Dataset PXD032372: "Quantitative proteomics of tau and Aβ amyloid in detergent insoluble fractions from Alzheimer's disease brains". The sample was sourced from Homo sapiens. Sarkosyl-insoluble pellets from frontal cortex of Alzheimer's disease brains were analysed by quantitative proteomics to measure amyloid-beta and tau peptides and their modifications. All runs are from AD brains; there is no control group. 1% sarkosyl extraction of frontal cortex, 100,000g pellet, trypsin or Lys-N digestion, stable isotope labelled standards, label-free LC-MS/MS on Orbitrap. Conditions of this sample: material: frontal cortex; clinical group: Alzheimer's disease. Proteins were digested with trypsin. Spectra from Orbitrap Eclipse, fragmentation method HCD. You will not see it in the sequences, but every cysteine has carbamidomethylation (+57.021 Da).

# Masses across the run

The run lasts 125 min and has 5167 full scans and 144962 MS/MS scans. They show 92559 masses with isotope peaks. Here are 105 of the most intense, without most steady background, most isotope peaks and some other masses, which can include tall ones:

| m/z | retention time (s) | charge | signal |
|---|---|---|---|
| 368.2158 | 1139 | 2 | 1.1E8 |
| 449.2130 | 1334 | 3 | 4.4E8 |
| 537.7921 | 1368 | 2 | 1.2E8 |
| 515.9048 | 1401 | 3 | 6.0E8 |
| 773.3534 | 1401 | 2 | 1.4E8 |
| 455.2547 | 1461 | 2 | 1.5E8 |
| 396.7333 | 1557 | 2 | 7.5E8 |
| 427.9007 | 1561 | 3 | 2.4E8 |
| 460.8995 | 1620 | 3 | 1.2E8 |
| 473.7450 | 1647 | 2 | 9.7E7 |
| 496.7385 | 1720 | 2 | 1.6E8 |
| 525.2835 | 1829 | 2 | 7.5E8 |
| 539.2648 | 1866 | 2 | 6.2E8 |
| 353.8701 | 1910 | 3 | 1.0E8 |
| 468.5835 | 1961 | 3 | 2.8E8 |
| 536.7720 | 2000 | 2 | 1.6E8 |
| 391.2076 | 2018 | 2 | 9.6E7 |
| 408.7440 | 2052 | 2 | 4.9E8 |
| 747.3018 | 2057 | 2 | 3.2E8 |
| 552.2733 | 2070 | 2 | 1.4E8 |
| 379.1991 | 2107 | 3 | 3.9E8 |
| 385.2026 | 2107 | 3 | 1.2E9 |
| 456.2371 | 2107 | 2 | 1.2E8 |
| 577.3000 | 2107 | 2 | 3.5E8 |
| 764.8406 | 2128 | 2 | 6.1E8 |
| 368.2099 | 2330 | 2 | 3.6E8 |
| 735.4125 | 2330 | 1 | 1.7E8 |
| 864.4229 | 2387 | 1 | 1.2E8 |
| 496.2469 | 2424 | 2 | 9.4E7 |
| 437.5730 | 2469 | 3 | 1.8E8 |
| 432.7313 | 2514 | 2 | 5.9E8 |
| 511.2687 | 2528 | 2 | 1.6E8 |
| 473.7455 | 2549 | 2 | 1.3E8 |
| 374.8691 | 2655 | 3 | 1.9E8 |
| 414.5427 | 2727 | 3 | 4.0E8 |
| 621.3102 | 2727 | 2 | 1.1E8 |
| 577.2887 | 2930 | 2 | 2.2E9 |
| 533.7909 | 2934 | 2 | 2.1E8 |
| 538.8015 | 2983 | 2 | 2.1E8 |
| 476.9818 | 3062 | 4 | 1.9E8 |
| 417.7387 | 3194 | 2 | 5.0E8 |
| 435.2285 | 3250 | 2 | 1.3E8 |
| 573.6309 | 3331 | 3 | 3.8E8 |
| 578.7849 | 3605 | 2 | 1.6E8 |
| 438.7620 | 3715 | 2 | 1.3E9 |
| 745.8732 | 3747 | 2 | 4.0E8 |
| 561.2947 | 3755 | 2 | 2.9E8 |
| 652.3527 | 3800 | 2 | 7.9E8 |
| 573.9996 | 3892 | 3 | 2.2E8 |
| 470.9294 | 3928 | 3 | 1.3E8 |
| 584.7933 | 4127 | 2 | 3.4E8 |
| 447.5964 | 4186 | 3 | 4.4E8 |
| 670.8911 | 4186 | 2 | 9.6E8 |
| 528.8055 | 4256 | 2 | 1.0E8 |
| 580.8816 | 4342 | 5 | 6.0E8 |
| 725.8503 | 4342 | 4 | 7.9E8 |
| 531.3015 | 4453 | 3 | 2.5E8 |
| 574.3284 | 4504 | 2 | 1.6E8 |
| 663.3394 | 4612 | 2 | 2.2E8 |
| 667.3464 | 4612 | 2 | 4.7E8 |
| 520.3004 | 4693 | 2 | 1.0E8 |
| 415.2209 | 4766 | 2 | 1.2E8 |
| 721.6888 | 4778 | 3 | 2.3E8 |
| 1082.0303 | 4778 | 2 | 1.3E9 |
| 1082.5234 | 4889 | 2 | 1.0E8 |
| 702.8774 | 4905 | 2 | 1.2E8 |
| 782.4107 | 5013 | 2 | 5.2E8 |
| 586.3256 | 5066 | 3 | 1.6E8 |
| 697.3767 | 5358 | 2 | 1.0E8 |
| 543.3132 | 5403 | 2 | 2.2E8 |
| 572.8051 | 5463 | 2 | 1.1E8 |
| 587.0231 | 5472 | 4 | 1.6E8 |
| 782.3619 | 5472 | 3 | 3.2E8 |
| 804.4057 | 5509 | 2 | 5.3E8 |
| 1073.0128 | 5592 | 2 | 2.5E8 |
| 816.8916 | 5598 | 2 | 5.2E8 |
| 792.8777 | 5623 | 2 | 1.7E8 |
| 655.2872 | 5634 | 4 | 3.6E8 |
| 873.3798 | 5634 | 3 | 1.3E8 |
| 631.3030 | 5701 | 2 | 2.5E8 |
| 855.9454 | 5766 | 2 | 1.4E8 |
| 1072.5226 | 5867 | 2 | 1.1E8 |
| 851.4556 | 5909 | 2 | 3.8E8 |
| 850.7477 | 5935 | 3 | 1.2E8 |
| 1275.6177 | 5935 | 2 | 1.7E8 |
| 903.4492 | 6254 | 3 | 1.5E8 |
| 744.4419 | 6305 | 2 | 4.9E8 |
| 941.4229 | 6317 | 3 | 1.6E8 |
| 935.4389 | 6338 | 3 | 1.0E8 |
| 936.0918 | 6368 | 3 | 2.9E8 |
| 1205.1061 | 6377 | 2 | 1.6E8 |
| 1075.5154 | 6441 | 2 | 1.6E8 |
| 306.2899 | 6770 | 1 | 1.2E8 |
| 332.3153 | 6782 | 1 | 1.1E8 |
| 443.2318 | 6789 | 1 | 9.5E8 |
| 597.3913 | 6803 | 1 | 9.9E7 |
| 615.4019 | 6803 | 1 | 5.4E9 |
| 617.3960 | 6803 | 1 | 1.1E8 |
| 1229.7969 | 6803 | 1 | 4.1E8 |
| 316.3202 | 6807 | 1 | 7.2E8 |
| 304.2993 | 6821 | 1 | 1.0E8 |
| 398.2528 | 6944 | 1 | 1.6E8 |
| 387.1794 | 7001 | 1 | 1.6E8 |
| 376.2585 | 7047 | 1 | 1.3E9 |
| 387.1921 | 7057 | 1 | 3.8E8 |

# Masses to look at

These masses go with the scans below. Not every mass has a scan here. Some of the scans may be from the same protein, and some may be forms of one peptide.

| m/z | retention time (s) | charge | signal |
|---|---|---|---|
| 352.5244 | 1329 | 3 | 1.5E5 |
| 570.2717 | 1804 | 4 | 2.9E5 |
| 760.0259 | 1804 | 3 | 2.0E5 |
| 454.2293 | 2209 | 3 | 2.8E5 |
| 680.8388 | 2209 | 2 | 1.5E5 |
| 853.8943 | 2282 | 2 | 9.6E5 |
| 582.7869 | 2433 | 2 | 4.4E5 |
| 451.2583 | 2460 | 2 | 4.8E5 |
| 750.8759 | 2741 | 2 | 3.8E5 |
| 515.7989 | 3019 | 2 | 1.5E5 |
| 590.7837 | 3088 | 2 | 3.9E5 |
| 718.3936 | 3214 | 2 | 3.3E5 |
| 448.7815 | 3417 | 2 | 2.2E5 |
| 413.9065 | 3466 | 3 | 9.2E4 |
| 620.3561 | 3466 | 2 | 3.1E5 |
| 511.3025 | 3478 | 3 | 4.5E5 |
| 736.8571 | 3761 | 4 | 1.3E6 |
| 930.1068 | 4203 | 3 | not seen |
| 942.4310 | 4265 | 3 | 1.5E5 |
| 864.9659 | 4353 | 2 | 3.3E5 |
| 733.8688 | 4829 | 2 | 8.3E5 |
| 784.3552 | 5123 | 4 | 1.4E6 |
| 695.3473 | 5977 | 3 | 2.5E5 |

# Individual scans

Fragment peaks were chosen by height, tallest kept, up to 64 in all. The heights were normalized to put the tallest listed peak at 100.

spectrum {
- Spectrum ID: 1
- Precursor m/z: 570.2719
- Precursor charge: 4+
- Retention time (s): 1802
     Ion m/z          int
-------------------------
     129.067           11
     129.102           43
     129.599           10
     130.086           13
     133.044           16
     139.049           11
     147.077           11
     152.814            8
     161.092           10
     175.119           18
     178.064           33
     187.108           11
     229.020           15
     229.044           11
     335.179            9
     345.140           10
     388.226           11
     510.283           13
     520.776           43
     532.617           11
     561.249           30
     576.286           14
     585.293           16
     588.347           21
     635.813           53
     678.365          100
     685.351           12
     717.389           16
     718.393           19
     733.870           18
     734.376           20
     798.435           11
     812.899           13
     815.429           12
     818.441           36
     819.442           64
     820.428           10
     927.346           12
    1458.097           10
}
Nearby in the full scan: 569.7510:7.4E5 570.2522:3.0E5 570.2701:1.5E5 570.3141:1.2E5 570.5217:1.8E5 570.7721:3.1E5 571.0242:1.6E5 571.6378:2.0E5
Likeliest peptide: SSTSSSVGTDVTEGPAHPAPHTR
Certainty: probable, 90%
Other candidates: none
Ions assigned:
147.077 → a2
175.119 → y1
187.108 → SV internal
345.140 → b4-H2O
510.283 → y4
520.776 → y10^2
576.286 → y11-H2O^2
585.293 → y11^2
635.813 → y12^2
678.365 → y6
685.351 → y13^2
733.870 → y14-H2O^2
734.376 → y14-H2O^2 13C
812.899 → y16-H2O^2
815.429 → y7

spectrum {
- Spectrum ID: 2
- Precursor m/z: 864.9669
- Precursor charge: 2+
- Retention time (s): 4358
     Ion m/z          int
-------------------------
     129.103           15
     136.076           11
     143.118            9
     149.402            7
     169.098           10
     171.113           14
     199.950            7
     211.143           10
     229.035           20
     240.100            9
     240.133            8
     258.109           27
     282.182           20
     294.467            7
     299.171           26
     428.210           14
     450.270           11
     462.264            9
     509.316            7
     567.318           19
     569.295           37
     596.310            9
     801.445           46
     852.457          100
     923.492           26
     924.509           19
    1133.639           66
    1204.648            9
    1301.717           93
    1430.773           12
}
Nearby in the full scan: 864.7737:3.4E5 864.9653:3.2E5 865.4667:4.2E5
Likeliest peptide: GLQEPAPLAPSVPEAPR
Certainty: secure, 99%
Other candidates: none
Ions assigned:
143.118 → a2
169.098 → PA internal
171.113 → b2
211.143 → PL internal
240.100 → QE-H2O internal
258.109 → QE internal
282.182 → APL internal
299.171 → b3
428.210 → b4
450.270 → PAPLA internal
567.318 → y11^2
569.295 → y5
596.310 → b6
852.457 → y8
923.492 → y9
1133.639 → y11
1204.648 → y12
1301.717 → y13
1430.773 → y14

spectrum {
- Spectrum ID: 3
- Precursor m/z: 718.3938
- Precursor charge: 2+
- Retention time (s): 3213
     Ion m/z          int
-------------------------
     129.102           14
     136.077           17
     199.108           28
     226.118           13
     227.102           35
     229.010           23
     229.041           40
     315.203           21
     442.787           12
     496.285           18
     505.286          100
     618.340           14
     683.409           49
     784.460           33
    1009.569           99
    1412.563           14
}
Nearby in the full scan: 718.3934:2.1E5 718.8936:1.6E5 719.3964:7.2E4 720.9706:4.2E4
Likeliest peptide: LSPEPQTPSLAPAK
Certainty: probable, 90%
Other candidates: none
Ions assigned:
129.102 → y1-H2O
199.108 → TP internal
226.118 → PQ internal
227.102 → PE internal
315.203 → y3
496.285 → y10-H2O^2
505.286 → y10^2
618.340 → y12^2
683.409 → y7
784.460 → y8
1009.569 → y10

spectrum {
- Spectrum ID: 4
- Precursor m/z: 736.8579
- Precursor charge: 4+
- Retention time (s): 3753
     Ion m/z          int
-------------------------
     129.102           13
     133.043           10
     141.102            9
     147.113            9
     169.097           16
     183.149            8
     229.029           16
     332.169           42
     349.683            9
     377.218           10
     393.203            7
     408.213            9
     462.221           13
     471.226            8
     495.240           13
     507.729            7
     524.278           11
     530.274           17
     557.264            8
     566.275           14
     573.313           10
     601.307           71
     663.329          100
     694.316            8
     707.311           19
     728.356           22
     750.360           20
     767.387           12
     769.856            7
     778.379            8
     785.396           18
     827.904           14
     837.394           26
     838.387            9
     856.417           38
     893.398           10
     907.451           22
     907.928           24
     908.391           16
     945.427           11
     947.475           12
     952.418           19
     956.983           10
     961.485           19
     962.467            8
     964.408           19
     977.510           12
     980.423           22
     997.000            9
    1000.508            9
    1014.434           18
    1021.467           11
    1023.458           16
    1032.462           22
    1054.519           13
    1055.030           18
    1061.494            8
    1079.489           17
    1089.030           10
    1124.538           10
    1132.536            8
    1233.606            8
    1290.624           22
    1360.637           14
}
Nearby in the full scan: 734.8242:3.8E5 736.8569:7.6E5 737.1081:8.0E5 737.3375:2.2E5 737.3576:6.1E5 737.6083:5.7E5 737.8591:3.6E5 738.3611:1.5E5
Likeliest peptide: RFPEAPSCSVSISHVGPIADSSPASSSSK
Certainty: secure, 99%
Other candidates: none
Ions assigned:
129.102 → y1-H2O
133.043 → imm(C(cam))
141.102 → AP-CO internal
147.113 → y1
169.097 → AP internal
332.169 → y7^2
349.683 → b6^2
393.203 → b7^2
408.213 → y4
495.240 → y5
507.729 → b9-H2O^2
530.274 → b4
557.264 → b10-H2O^2
566.275 → y6
573.313 → a5
601.307 → b5
663.329 → y7
750.360 → y8
767.387 → b7-H2O
769.856 → b14-NH3^2
778.379 → b14^2
785.396 → b7
827.904 → b15^2
837.394 → y9
856.417 → b16^2
907.451 → y19^2
945.427 → b8
952.418 → y10
956.983 → y20^2
961.485 → b18^2
997.000 → b19^2
1000.508 → y21^2
1014.434 → b9-H2O
1023.458 → y11
1032.462 → b9
1054.519 → b20^2
1089.030 → b21-H2O^2
1132.536 → b22-H2O^2
1233.606 → y13
1290.624 → y14

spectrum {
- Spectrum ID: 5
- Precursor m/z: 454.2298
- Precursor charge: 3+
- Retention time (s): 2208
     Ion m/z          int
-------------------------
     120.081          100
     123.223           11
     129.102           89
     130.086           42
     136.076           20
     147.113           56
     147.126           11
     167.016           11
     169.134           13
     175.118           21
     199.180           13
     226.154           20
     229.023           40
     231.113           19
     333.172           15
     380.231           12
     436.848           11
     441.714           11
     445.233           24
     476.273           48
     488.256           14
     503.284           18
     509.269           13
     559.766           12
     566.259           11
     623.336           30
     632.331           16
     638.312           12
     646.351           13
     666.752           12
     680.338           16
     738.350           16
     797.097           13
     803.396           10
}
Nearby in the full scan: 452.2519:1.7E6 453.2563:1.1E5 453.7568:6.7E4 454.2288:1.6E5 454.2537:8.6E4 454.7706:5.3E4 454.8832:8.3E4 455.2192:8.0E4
Likeliest peptide: KPPGENDFDTIK
Certainty: secure, 99%
Other candidates: none
Ions assigned:
120.081 → imm(F)
129.102 → y1-H2O
130.086 → y1-NH3
147.113 → y1
226.154 → b2
380.231 → b4
476.273 → y4
509.269 → b5
623.336 → y5
738.350 → b7

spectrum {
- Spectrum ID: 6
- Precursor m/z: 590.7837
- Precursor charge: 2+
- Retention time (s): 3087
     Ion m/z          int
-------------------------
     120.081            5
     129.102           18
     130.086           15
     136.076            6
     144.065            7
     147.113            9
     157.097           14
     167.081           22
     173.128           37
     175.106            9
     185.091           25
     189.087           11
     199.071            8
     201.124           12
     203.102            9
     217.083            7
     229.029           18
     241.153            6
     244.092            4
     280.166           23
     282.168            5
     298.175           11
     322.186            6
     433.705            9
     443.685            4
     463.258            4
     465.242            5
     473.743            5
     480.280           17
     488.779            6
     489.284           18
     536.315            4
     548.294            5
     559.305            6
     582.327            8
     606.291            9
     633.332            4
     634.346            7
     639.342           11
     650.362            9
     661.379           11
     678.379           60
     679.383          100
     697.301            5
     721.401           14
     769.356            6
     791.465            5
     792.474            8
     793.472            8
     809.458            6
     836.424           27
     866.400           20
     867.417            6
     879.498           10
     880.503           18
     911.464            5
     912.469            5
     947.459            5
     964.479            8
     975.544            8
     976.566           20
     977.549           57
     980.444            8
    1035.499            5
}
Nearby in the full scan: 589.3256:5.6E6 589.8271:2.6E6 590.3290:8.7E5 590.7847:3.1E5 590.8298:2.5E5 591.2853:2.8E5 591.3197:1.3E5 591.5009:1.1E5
Likeliest peptide: DTQDANTIFR
Certainty: probable, 90%
Other candidates: none
Ions assigned:
120.081 → imm(F)
189.087 → a2
199.071 → b2-H2O
217.083 → b2
322.186 → y2
473.743 → y8-H2O^2
536.315 → y4
633.332 → y5-NH3
650.362 → y5
721.401 → y6
836.424 → y7
947.459 → y8-NH3
964.479 → y8

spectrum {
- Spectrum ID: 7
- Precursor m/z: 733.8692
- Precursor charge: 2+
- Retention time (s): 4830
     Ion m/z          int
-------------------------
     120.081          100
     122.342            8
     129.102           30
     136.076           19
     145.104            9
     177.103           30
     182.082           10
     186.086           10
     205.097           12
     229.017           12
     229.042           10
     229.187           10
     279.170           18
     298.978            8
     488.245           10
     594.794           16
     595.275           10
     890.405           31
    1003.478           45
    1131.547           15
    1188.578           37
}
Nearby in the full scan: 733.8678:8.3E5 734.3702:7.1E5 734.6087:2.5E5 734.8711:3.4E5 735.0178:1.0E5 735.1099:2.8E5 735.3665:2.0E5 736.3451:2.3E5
Likeliest peptide: KLSDQCTGLQGFL
Certainty: probable, 85%
Other candidates: none
Ions assigned:
120.081 → imm(F)
177.103 → GF-CO internal
186.086 → QG internal
205.097 → GF internal
279.170 → y2
594.794 → b11^2
890.405 → b8
1003.478 → b9
1131.547 → b10
1188.578 → b11

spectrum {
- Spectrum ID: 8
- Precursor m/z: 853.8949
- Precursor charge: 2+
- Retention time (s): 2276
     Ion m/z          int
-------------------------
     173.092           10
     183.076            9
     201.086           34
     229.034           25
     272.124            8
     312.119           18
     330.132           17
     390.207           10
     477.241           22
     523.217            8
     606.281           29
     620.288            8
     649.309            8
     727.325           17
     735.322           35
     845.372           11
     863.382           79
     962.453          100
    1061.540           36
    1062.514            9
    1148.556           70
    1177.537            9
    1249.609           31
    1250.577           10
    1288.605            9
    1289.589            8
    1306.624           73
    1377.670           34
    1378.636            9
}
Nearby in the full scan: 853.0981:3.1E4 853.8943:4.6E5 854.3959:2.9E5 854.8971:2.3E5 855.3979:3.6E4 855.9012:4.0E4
Likeliest peptide: EAEAGTSVVQEESSAGR
Certainty: secure, 99%
Other candidates: none
Ions assigned:
173.092 → a2
183.076 → b2-H2O
201.086 → b2
272.124 → AEA internal
312.119 → b3-H2O
330.132 → b3
390.207 → y4
477.241 → y5
606.281 → y6
727.325 → b8-H2O
735.322 → y7
845.372 → prec-NH3^2
863.382 → y8
962.453 → y9
1061.540 → y10
1148.556 → y11
1249.609 → y12
1288.605 → y13-H2O
1289.589 → y13-NH3
1306.624 → y13
1377.670 → y14

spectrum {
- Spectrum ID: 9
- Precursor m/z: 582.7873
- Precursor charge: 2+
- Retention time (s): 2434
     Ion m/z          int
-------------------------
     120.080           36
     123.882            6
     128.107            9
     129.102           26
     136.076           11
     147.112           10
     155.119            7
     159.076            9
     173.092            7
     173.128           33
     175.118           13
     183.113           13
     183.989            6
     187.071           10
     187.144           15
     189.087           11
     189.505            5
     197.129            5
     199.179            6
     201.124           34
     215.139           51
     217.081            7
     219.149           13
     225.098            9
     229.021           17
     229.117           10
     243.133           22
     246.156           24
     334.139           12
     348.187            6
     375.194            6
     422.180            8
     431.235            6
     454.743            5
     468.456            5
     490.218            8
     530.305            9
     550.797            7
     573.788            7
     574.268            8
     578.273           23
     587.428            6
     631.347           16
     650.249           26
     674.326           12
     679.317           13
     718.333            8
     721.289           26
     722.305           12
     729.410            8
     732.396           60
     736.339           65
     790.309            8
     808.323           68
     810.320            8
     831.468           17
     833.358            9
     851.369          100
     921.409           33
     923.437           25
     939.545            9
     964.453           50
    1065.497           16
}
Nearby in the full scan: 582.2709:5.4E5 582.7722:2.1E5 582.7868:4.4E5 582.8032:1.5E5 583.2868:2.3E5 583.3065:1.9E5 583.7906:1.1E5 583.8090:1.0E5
Likeliest peptide: VTIDGTGVSCR
Certainty: secure, 99%
Other candidates: none
Ions assigned:
173.128 → a2
175.118 → y1
183.113 → b2-H2O
201.124 → b2
422.180 → y3
573.788 → prec-H2O^2
574.268 → prec-NH3^2
578.273 → y5
679.317 → y6
718.333 → y7-H2O
736.339 → y7
833.358 → y8-H2O
851.369 → y8
964.453 → y9
1065.497 → y10
Probable second peptide in the scan: GEFVTTVQQR (2+, m/z 582.80): b2 187.071, b3 334.139, y3 431.235, y4 530.305, y5 631.347, y6 732.396, y7 831.468

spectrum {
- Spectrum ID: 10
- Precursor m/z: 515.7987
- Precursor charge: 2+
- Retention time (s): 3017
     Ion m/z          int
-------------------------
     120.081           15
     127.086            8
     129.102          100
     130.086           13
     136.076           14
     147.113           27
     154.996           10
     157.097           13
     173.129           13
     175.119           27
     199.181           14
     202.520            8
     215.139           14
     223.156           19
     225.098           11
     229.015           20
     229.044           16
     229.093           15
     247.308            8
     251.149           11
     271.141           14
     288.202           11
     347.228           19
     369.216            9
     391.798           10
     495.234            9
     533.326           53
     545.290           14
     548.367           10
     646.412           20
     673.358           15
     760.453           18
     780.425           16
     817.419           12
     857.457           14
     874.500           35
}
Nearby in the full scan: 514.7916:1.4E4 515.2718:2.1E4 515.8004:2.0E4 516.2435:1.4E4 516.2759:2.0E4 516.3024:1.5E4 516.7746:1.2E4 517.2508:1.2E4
Likeliest peptide: GVNNISVSLK
Certainty: secure, 99%
Other candidates: none
Ions assigned:
129.102 → a2
130.086 → y1-NH3
147.113 → y1
157.097 → b2
229.093 → NN internal
271.141 → b3
347.228 → y3
533.326 → y5
646.412 → y6
760.453 → y7
857.457 → y8-NH3
874.500 → y8

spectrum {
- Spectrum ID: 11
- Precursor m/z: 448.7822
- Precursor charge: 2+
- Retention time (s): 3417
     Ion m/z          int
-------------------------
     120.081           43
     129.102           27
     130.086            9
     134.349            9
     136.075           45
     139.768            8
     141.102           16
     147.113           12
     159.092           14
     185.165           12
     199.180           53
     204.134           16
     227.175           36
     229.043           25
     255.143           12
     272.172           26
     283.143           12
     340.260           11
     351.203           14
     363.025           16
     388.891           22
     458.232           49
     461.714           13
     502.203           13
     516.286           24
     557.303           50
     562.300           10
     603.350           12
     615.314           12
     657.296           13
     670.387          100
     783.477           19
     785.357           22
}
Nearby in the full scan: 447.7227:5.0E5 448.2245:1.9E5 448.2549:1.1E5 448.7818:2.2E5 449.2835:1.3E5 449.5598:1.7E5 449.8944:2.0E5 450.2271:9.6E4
Likeliest peptide: ILLVGEPR
Certainty: secure, 99%
Other candidates: none
Ions assigned:
199.180 → a2
227.175 → b2
255.143 → y2-NH3
272.172 → y2
340.260 → b3
458.232 → y4
557.303 → y5
670.387 → y6
783.477 → y7

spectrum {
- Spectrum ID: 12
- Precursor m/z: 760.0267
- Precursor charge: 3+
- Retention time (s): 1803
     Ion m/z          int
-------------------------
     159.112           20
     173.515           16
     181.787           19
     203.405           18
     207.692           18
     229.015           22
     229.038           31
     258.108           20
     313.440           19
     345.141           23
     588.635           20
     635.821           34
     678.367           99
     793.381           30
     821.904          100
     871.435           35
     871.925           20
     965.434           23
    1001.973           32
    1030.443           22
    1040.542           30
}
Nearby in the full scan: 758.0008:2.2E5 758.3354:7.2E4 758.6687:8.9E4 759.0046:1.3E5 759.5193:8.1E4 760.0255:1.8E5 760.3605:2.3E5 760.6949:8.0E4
Likeliest peptide: SSTSSSVGTDVTEGPAHPAPHTR
Certainty: probable, 90%
Other candidates: none
Ions assigned:
258.108 → b3-H2O
345.141 → b4-H2O
635.821 → y12^2
678.367 → y6
793.381 → y15^2
821.904 → y16^2
871.435 → y17^2
1001.973 → b21^2
1040.542 → y10

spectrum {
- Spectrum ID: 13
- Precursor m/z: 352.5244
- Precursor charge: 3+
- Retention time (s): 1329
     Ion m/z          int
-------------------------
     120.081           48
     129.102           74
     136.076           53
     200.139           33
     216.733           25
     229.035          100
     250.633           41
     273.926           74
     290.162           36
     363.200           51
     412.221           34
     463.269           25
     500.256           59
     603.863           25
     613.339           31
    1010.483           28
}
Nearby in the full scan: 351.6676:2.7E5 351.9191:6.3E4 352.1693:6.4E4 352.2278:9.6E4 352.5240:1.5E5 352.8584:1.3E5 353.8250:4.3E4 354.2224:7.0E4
Likeliest peptide: QSNLLHTSR
Certainty: probable, 90%
Other candidates: none
Ions assigned:
250.633 → y4^2
363.200 → y3
412.221 → y7-NH3^2
500.256 → y4
613.339 → y5

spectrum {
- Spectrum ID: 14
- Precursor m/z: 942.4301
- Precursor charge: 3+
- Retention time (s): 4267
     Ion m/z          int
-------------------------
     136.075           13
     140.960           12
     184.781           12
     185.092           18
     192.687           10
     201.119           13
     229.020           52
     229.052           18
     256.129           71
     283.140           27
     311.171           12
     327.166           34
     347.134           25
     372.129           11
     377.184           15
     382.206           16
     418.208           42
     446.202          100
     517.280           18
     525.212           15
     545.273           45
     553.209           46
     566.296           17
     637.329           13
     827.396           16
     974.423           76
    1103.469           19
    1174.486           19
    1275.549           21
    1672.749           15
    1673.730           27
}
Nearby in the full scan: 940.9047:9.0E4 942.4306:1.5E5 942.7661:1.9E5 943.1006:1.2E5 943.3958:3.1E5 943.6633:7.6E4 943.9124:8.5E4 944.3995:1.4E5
Likeliest peptide: (+42.01)-AAAAPAAAAASSEAPAASATAEPEAGDQDSR
Certainty: probable, 90%
Other candidates: none
Ions assigned:
185.092 → b2
256.129 → b3
311.171 → AAAP internal
327.166 → b4
377.184 → y3
566.296 → b7
637.329 → b8
974.423 → y9
1103.469 → y10
1174.486 → y11
1275.549 → y12
1672.749 → y17

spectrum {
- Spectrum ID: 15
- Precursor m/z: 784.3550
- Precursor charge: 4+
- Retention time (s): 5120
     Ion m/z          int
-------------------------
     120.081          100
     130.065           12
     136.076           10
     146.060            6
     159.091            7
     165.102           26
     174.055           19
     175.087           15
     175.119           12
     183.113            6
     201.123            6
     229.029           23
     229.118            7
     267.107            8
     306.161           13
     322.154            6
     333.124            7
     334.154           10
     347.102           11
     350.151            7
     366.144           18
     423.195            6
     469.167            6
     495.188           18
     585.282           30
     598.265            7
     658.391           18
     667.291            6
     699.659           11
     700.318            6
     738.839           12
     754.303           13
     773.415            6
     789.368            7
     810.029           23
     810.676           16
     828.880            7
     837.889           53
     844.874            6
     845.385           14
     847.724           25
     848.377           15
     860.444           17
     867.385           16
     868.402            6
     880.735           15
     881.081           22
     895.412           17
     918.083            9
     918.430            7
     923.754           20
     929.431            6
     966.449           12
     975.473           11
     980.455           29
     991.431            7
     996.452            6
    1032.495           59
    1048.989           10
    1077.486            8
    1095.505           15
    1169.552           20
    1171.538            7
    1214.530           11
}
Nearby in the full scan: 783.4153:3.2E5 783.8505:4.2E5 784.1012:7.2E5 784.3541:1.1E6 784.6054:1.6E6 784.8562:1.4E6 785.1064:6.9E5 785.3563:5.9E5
Likeliest peptide: FW(+31.99)EVISDEHGIDPTGSYHGDSDLQLER
Certainty: probable, 85%
Other candidates: none
Ions assigned:
120.081 → imm(F)
136.076 → imm(Y)
159.091 → imm(W)
175.119 → y1
183.113 → IS-H2O internal
201.123 → IS internal
229.118 → EV internal
267.107 → EH internal
366.144 → b2
423.195 → HGID internal
469.167 → SDEH internal
495.188 → b3
585.282 → y10^2
658.391 → y5
699.659 → y19^3
738.839 → y13^2
773.415 → y6
789.368 → y14^2
810.029 → y22^3
828.880 → y15-H2O^2
837.889 → y15^2
847.724 → y23^3
860.444 → y7
880.735 → y24^3
895.412 → y16^2
923.754 → y25^3
975.473 → y8
980.455 → y18^2
996.452 → y26^3
1032.495 → y9
1048.989 → y19^2
1169.552 → y10
1214.530 → y22^2

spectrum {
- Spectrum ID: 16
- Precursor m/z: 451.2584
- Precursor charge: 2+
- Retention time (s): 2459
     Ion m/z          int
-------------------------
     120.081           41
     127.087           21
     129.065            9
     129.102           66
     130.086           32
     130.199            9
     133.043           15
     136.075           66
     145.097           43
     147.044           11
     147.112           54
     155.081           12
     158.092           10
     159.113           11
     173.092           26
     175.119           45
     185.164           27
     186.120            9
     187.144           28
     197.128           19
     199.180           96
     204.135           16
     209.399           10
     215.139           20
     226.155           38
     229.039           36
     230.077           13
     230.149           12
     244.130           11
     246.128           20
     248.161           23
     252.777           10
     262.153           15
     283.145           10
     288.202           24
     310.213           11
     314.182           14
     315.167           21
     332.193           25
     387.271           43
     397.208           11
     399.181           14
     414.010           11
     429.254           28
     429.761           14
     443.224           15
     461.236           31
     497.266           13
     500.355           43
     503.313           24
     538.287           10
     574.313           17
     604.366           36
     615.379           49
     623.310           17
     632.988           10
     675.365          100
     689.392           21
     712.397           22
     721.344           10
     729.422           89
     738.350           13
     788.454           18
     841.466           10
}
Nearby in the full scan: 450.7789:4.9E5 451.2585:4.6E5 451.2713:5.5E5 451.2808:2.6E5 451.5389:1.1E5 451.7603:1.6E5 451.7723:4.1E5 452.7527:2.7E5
Likeliest peptide: ATNDLVLR
Certainty: secure, 99%
Other candidates: none
Ions assigned:
145.097 → a2
155.081 → b2-H2O
158.092 → y1-NH3
173.092 → b2
175.119 → y1
288.202 → y2
387.271 → y3
500.355 → y4
615.379 → y5
712.397 → y6-NH3
729.422 → y6

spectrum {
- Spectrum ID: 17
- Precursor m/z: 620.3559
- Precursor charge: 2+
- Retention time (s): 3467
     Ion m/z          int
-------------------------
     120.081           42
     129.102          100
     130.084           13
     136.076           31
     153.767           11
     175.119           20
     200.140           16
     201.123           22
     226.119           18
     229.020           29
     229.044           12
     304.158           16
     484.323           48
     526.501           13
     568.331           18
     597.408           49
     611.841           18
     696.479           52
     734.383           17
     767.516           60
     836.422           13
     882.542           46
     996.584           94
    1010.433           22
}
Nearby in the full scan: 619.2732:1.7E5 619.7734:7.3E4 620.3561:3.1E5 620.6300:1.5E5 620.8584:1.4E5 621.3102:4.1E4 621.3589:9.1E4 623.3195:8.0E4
Likeliest peptide: DKNDAVLPLVR
Certainty: secure, 99%
Other candidates: none
Ions assigned:
175.119 → y1
226.119 → b2-H2O
484.323 → y4
597.408 → y5
611.841 → prec-NH3^2
696.479 → y6
767.516 → y7
836.422 → b8-NH3
882.542 → y8
996.584 → y9

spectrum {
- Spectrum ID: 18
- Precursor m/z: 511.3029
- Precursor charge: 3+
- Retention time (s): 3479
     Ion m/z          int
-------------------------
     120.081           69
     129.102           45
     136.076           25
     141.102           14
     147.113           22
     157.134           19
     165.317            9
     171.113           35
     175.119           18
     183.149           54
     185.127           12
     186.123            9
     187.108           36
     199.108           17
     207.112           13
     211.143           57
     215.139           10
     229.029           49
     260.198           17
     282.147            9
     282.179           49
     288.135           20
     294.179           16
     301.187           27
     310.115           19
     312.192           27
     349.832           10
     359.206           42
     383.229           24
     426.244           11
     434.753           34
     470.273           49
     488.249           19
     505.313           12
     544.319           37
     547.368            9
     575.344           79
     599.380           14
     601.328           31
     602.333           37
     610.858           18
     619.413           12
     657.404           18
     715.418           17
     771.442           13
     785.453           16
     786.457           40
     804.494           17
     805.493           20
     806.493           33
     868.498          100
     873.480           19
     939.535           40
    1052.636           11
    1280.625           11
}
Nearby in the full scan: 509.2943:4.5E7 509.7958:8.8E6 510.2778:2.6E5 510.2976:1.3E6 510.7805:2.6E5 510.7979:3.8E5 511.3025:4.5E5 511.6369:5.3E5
Likeliest peptide: TPLAPLAPNLGKPSR
Certainty: secure, 99%
Other candidates: none
Ions assigned:
171.113 → a2
175.119 → y1
199.108 → b2
282.179 → PLA internal
294.179 → b3-H2O
312.192 → b3
359.206 → y3
383.229 → b4
426.244 → y8-NH3^2
434.753 → y8^2
470.273 → y9^2
544.319 → y5
575.344 → y11^2
610.858 → y12^2
657.404 → y6
771.442 → y7
868.498 → y8
939.535 → y9

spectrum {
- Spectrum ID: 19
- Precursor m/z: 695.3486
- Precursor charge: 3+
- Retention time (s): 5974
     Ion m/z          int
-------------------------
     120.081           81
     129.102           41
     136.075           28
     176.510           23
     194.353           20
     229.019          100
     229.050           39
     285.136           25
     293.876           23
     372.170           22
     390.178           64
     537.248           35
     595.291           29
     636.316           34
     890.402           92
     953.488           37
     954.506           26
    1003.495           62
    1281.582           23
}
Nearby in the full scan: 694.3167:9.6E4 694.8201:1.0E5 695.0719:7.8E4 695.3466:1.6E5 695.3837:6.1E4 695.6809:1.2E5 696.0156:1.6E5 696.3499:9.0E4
Likeliest peptide: KLSDQCTGLQGFLVFHSF
Certainty: probable, 90%
Other candidates: none
Ions assigned:
120.081 → imm(F)
285.136 → FH internal
372.170 → y3-H2O
390.178 → y3
537.248 → y4
636.316 → y5
890.402 → b8
953.488 → y8
1003.495 → b9

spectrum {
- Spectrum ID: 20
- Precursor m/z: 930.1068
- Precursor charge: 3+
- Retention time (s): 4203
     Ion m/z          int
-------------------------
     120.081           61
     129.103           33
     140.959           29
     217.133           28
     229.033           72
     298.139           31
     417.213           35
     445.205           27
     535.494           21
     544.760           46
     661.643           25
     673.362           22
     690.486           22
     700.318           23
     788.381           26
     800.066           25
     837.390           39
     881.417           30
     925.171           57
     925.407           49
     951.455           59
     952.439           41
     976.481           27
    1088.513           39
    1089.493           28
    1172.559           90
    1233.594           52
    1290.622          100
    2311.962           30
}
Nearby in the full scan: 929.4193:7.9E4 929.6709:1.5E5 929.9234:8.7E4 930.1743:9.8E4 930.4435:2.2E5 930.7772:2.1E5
Relative to scan 4, the neutral mass is about 156.10 Da lighter. Recurring here: scan 4's y9, y10, y13 and y14. Shifted by that mass, divided by the ion's charge: scan 4's b5 to 445.205 (b4 here), b14^2 to 700.318 (b13^2 here), b20^2 to 976.481 (b19^2 here).
Likeliest peptide: FPEAPSCSVSISHVGPIADSSPASSSSK
Certainty: uncertain, 60%
Other candidates: none
Ions assigned:
120.081 → imm(F)
129.103 → y1-H2O
217.133 → a2
298.139 → PEA internal
417.213 → a4
445.205 → b4
700.318 → b13^2
837.390 → y9
952.439 → y10
976.481 → b19^2
1172.559 → y24^2
1233.594 → y13
1290.622 → y14

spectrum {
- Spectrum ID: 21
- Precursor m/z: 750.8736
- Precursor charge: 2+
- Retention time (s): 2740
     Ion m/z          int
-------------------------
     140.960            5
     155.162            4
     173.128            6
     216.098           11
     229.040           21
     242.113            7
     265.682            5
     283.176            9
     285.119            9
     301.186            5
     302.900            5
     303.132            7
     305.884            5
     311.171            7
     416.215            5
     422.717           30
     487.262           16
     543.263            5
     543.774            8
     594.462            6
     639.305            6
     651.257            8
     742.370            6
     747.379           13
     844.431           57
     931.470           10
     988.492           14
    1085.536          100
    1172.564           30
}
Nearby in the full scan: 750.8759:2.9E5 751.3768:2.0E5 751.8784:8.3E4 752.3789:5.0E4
Likeliest peptide: AGSISPGSPPYPQSR
Certainty: secure, 99%
Other candidates: none
Ions assigned:
216.098 → b3
242.113 → SPG internal
311.171 → b4-H2O
416.215 → b5
422.717 → y7^2
487.262 → y4
543.263 → y10^2
639.305 → b8-H2O
742.370 → prec-NH3^2
747.379 → y6
844.431 → y7
931.470 → y8
988.492 → y9
1085.536 → y10
1172.564 → y11

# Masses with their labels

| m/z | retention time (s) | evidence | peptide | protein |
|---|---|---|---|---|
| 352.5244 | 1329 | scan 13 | QSNLLHTSR | MAST1 |
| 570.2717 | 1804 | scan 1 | SSTSSSVGTDVTEGPAHPAPHTR | NAV1 |
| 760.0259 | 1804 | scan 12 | SSTSSSVGTDVTEGPAHPAPHTR | NAV1 |
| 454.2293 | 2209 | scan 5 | KPPGENDFDTIK | MAST1 |
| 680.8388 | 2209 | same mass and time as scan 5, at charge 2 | KPPGENDFDTIK | MAST1 |
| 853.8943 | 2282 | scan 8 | EAEAGTSVVQEESSAGR | PHF24 |
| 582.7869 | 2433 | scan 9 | VTIDGTGVSCR | TNS2 |
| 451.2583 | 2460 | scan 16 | ATNDLVLR | MAST1 |
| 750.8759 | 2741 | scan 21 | AGSISPGSPPYPQSR | TNS2 |
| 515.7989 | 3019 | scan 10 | GVNNISVSLK | NAV1 |
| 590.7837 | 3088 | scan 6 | DTQDANTIFR | RASA2 |
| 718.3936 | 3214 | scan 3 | LSPEPQTPSLAPAK | MAST1 |
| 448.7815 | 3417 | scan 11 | ILLVGEPR | RHOT1 |
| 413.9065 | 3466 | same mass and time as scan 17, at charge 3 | DKNDAVLPLVR | RASA2 |
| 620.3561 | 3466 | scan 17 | DKNDAVLPLVR | RASA2 |
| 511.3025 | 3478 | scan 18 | TPLAPLAPNLGKPSR | NAV1 |
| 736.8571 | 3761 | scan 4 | RFPEAPSCSVSISHVGPIADSSPASSSSK | PHF24 |
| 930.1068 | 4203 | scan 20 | FPEAPSCSVSISHVGPIADSSPASSSSK (uncertain) | PHF24, if the peptide is right |
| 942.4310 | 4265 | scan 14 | (+42.01)-AAAAPAAAAASSEAPAASATAEPEAGDQDSR | RASA2 |
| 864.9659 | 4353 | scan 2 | GLQEPAPLAPSVPEAPR | MAST1 |
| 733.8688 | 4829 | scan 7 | KLSDQCTGLQGFL | TUBA4A |
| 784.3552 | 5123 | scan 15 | FW(+31.99)EVISDEHGIDPTGSYHGDSDLQLER | TUBB2B (or a close relative) |
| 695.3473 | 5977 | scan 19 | KLSDQCTGLQGFLVFHSF | TUBA4A |

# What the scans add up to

- Scans 1, 10, 12 and 18: 3 peptides of Neuron navigator 1 (NAV1, Q8NEY1). These scans cover residues 159-173, 1270-1292 and 1511-1520 of its 1877 residues.
- Scans 2, 3, 5, 13 and 16: 5 peptides of Microtubule-associated serine/threonine-protein kinase 1 (MAST1, Q9Y2H9). These scans cover residues 367-378, 878-885, 1101-1109, 1459-1475 and 1503-1516 of its 1570 residues.
- Scans 4 and 8: 2 peptides of PHD finger protein 24 (PHF24, Q9UPV7). These scans cover residues 60-76 and 327-355 of its 400 residues. Scan 20 may belong here too.
- Scans 6, 14 and 17: 3 peptides of Ras GTPase-activating protein 2 (RASA2, Q15283). These scans cover residues 2-32, 356-366 and 388-397 of its 850 residues.
- Scans 7 and 19: 2 peptides of Tubulin alpha-4A chain (TUBA4A, P68366). These scans cover residues 124-141 of its 448 residues.
- Scans 9 and 21: 2 peptides of Tensin-2 (TNS2, Q63HR2). These scans cover residues 51-61 and 828-842 of its 1409 residues.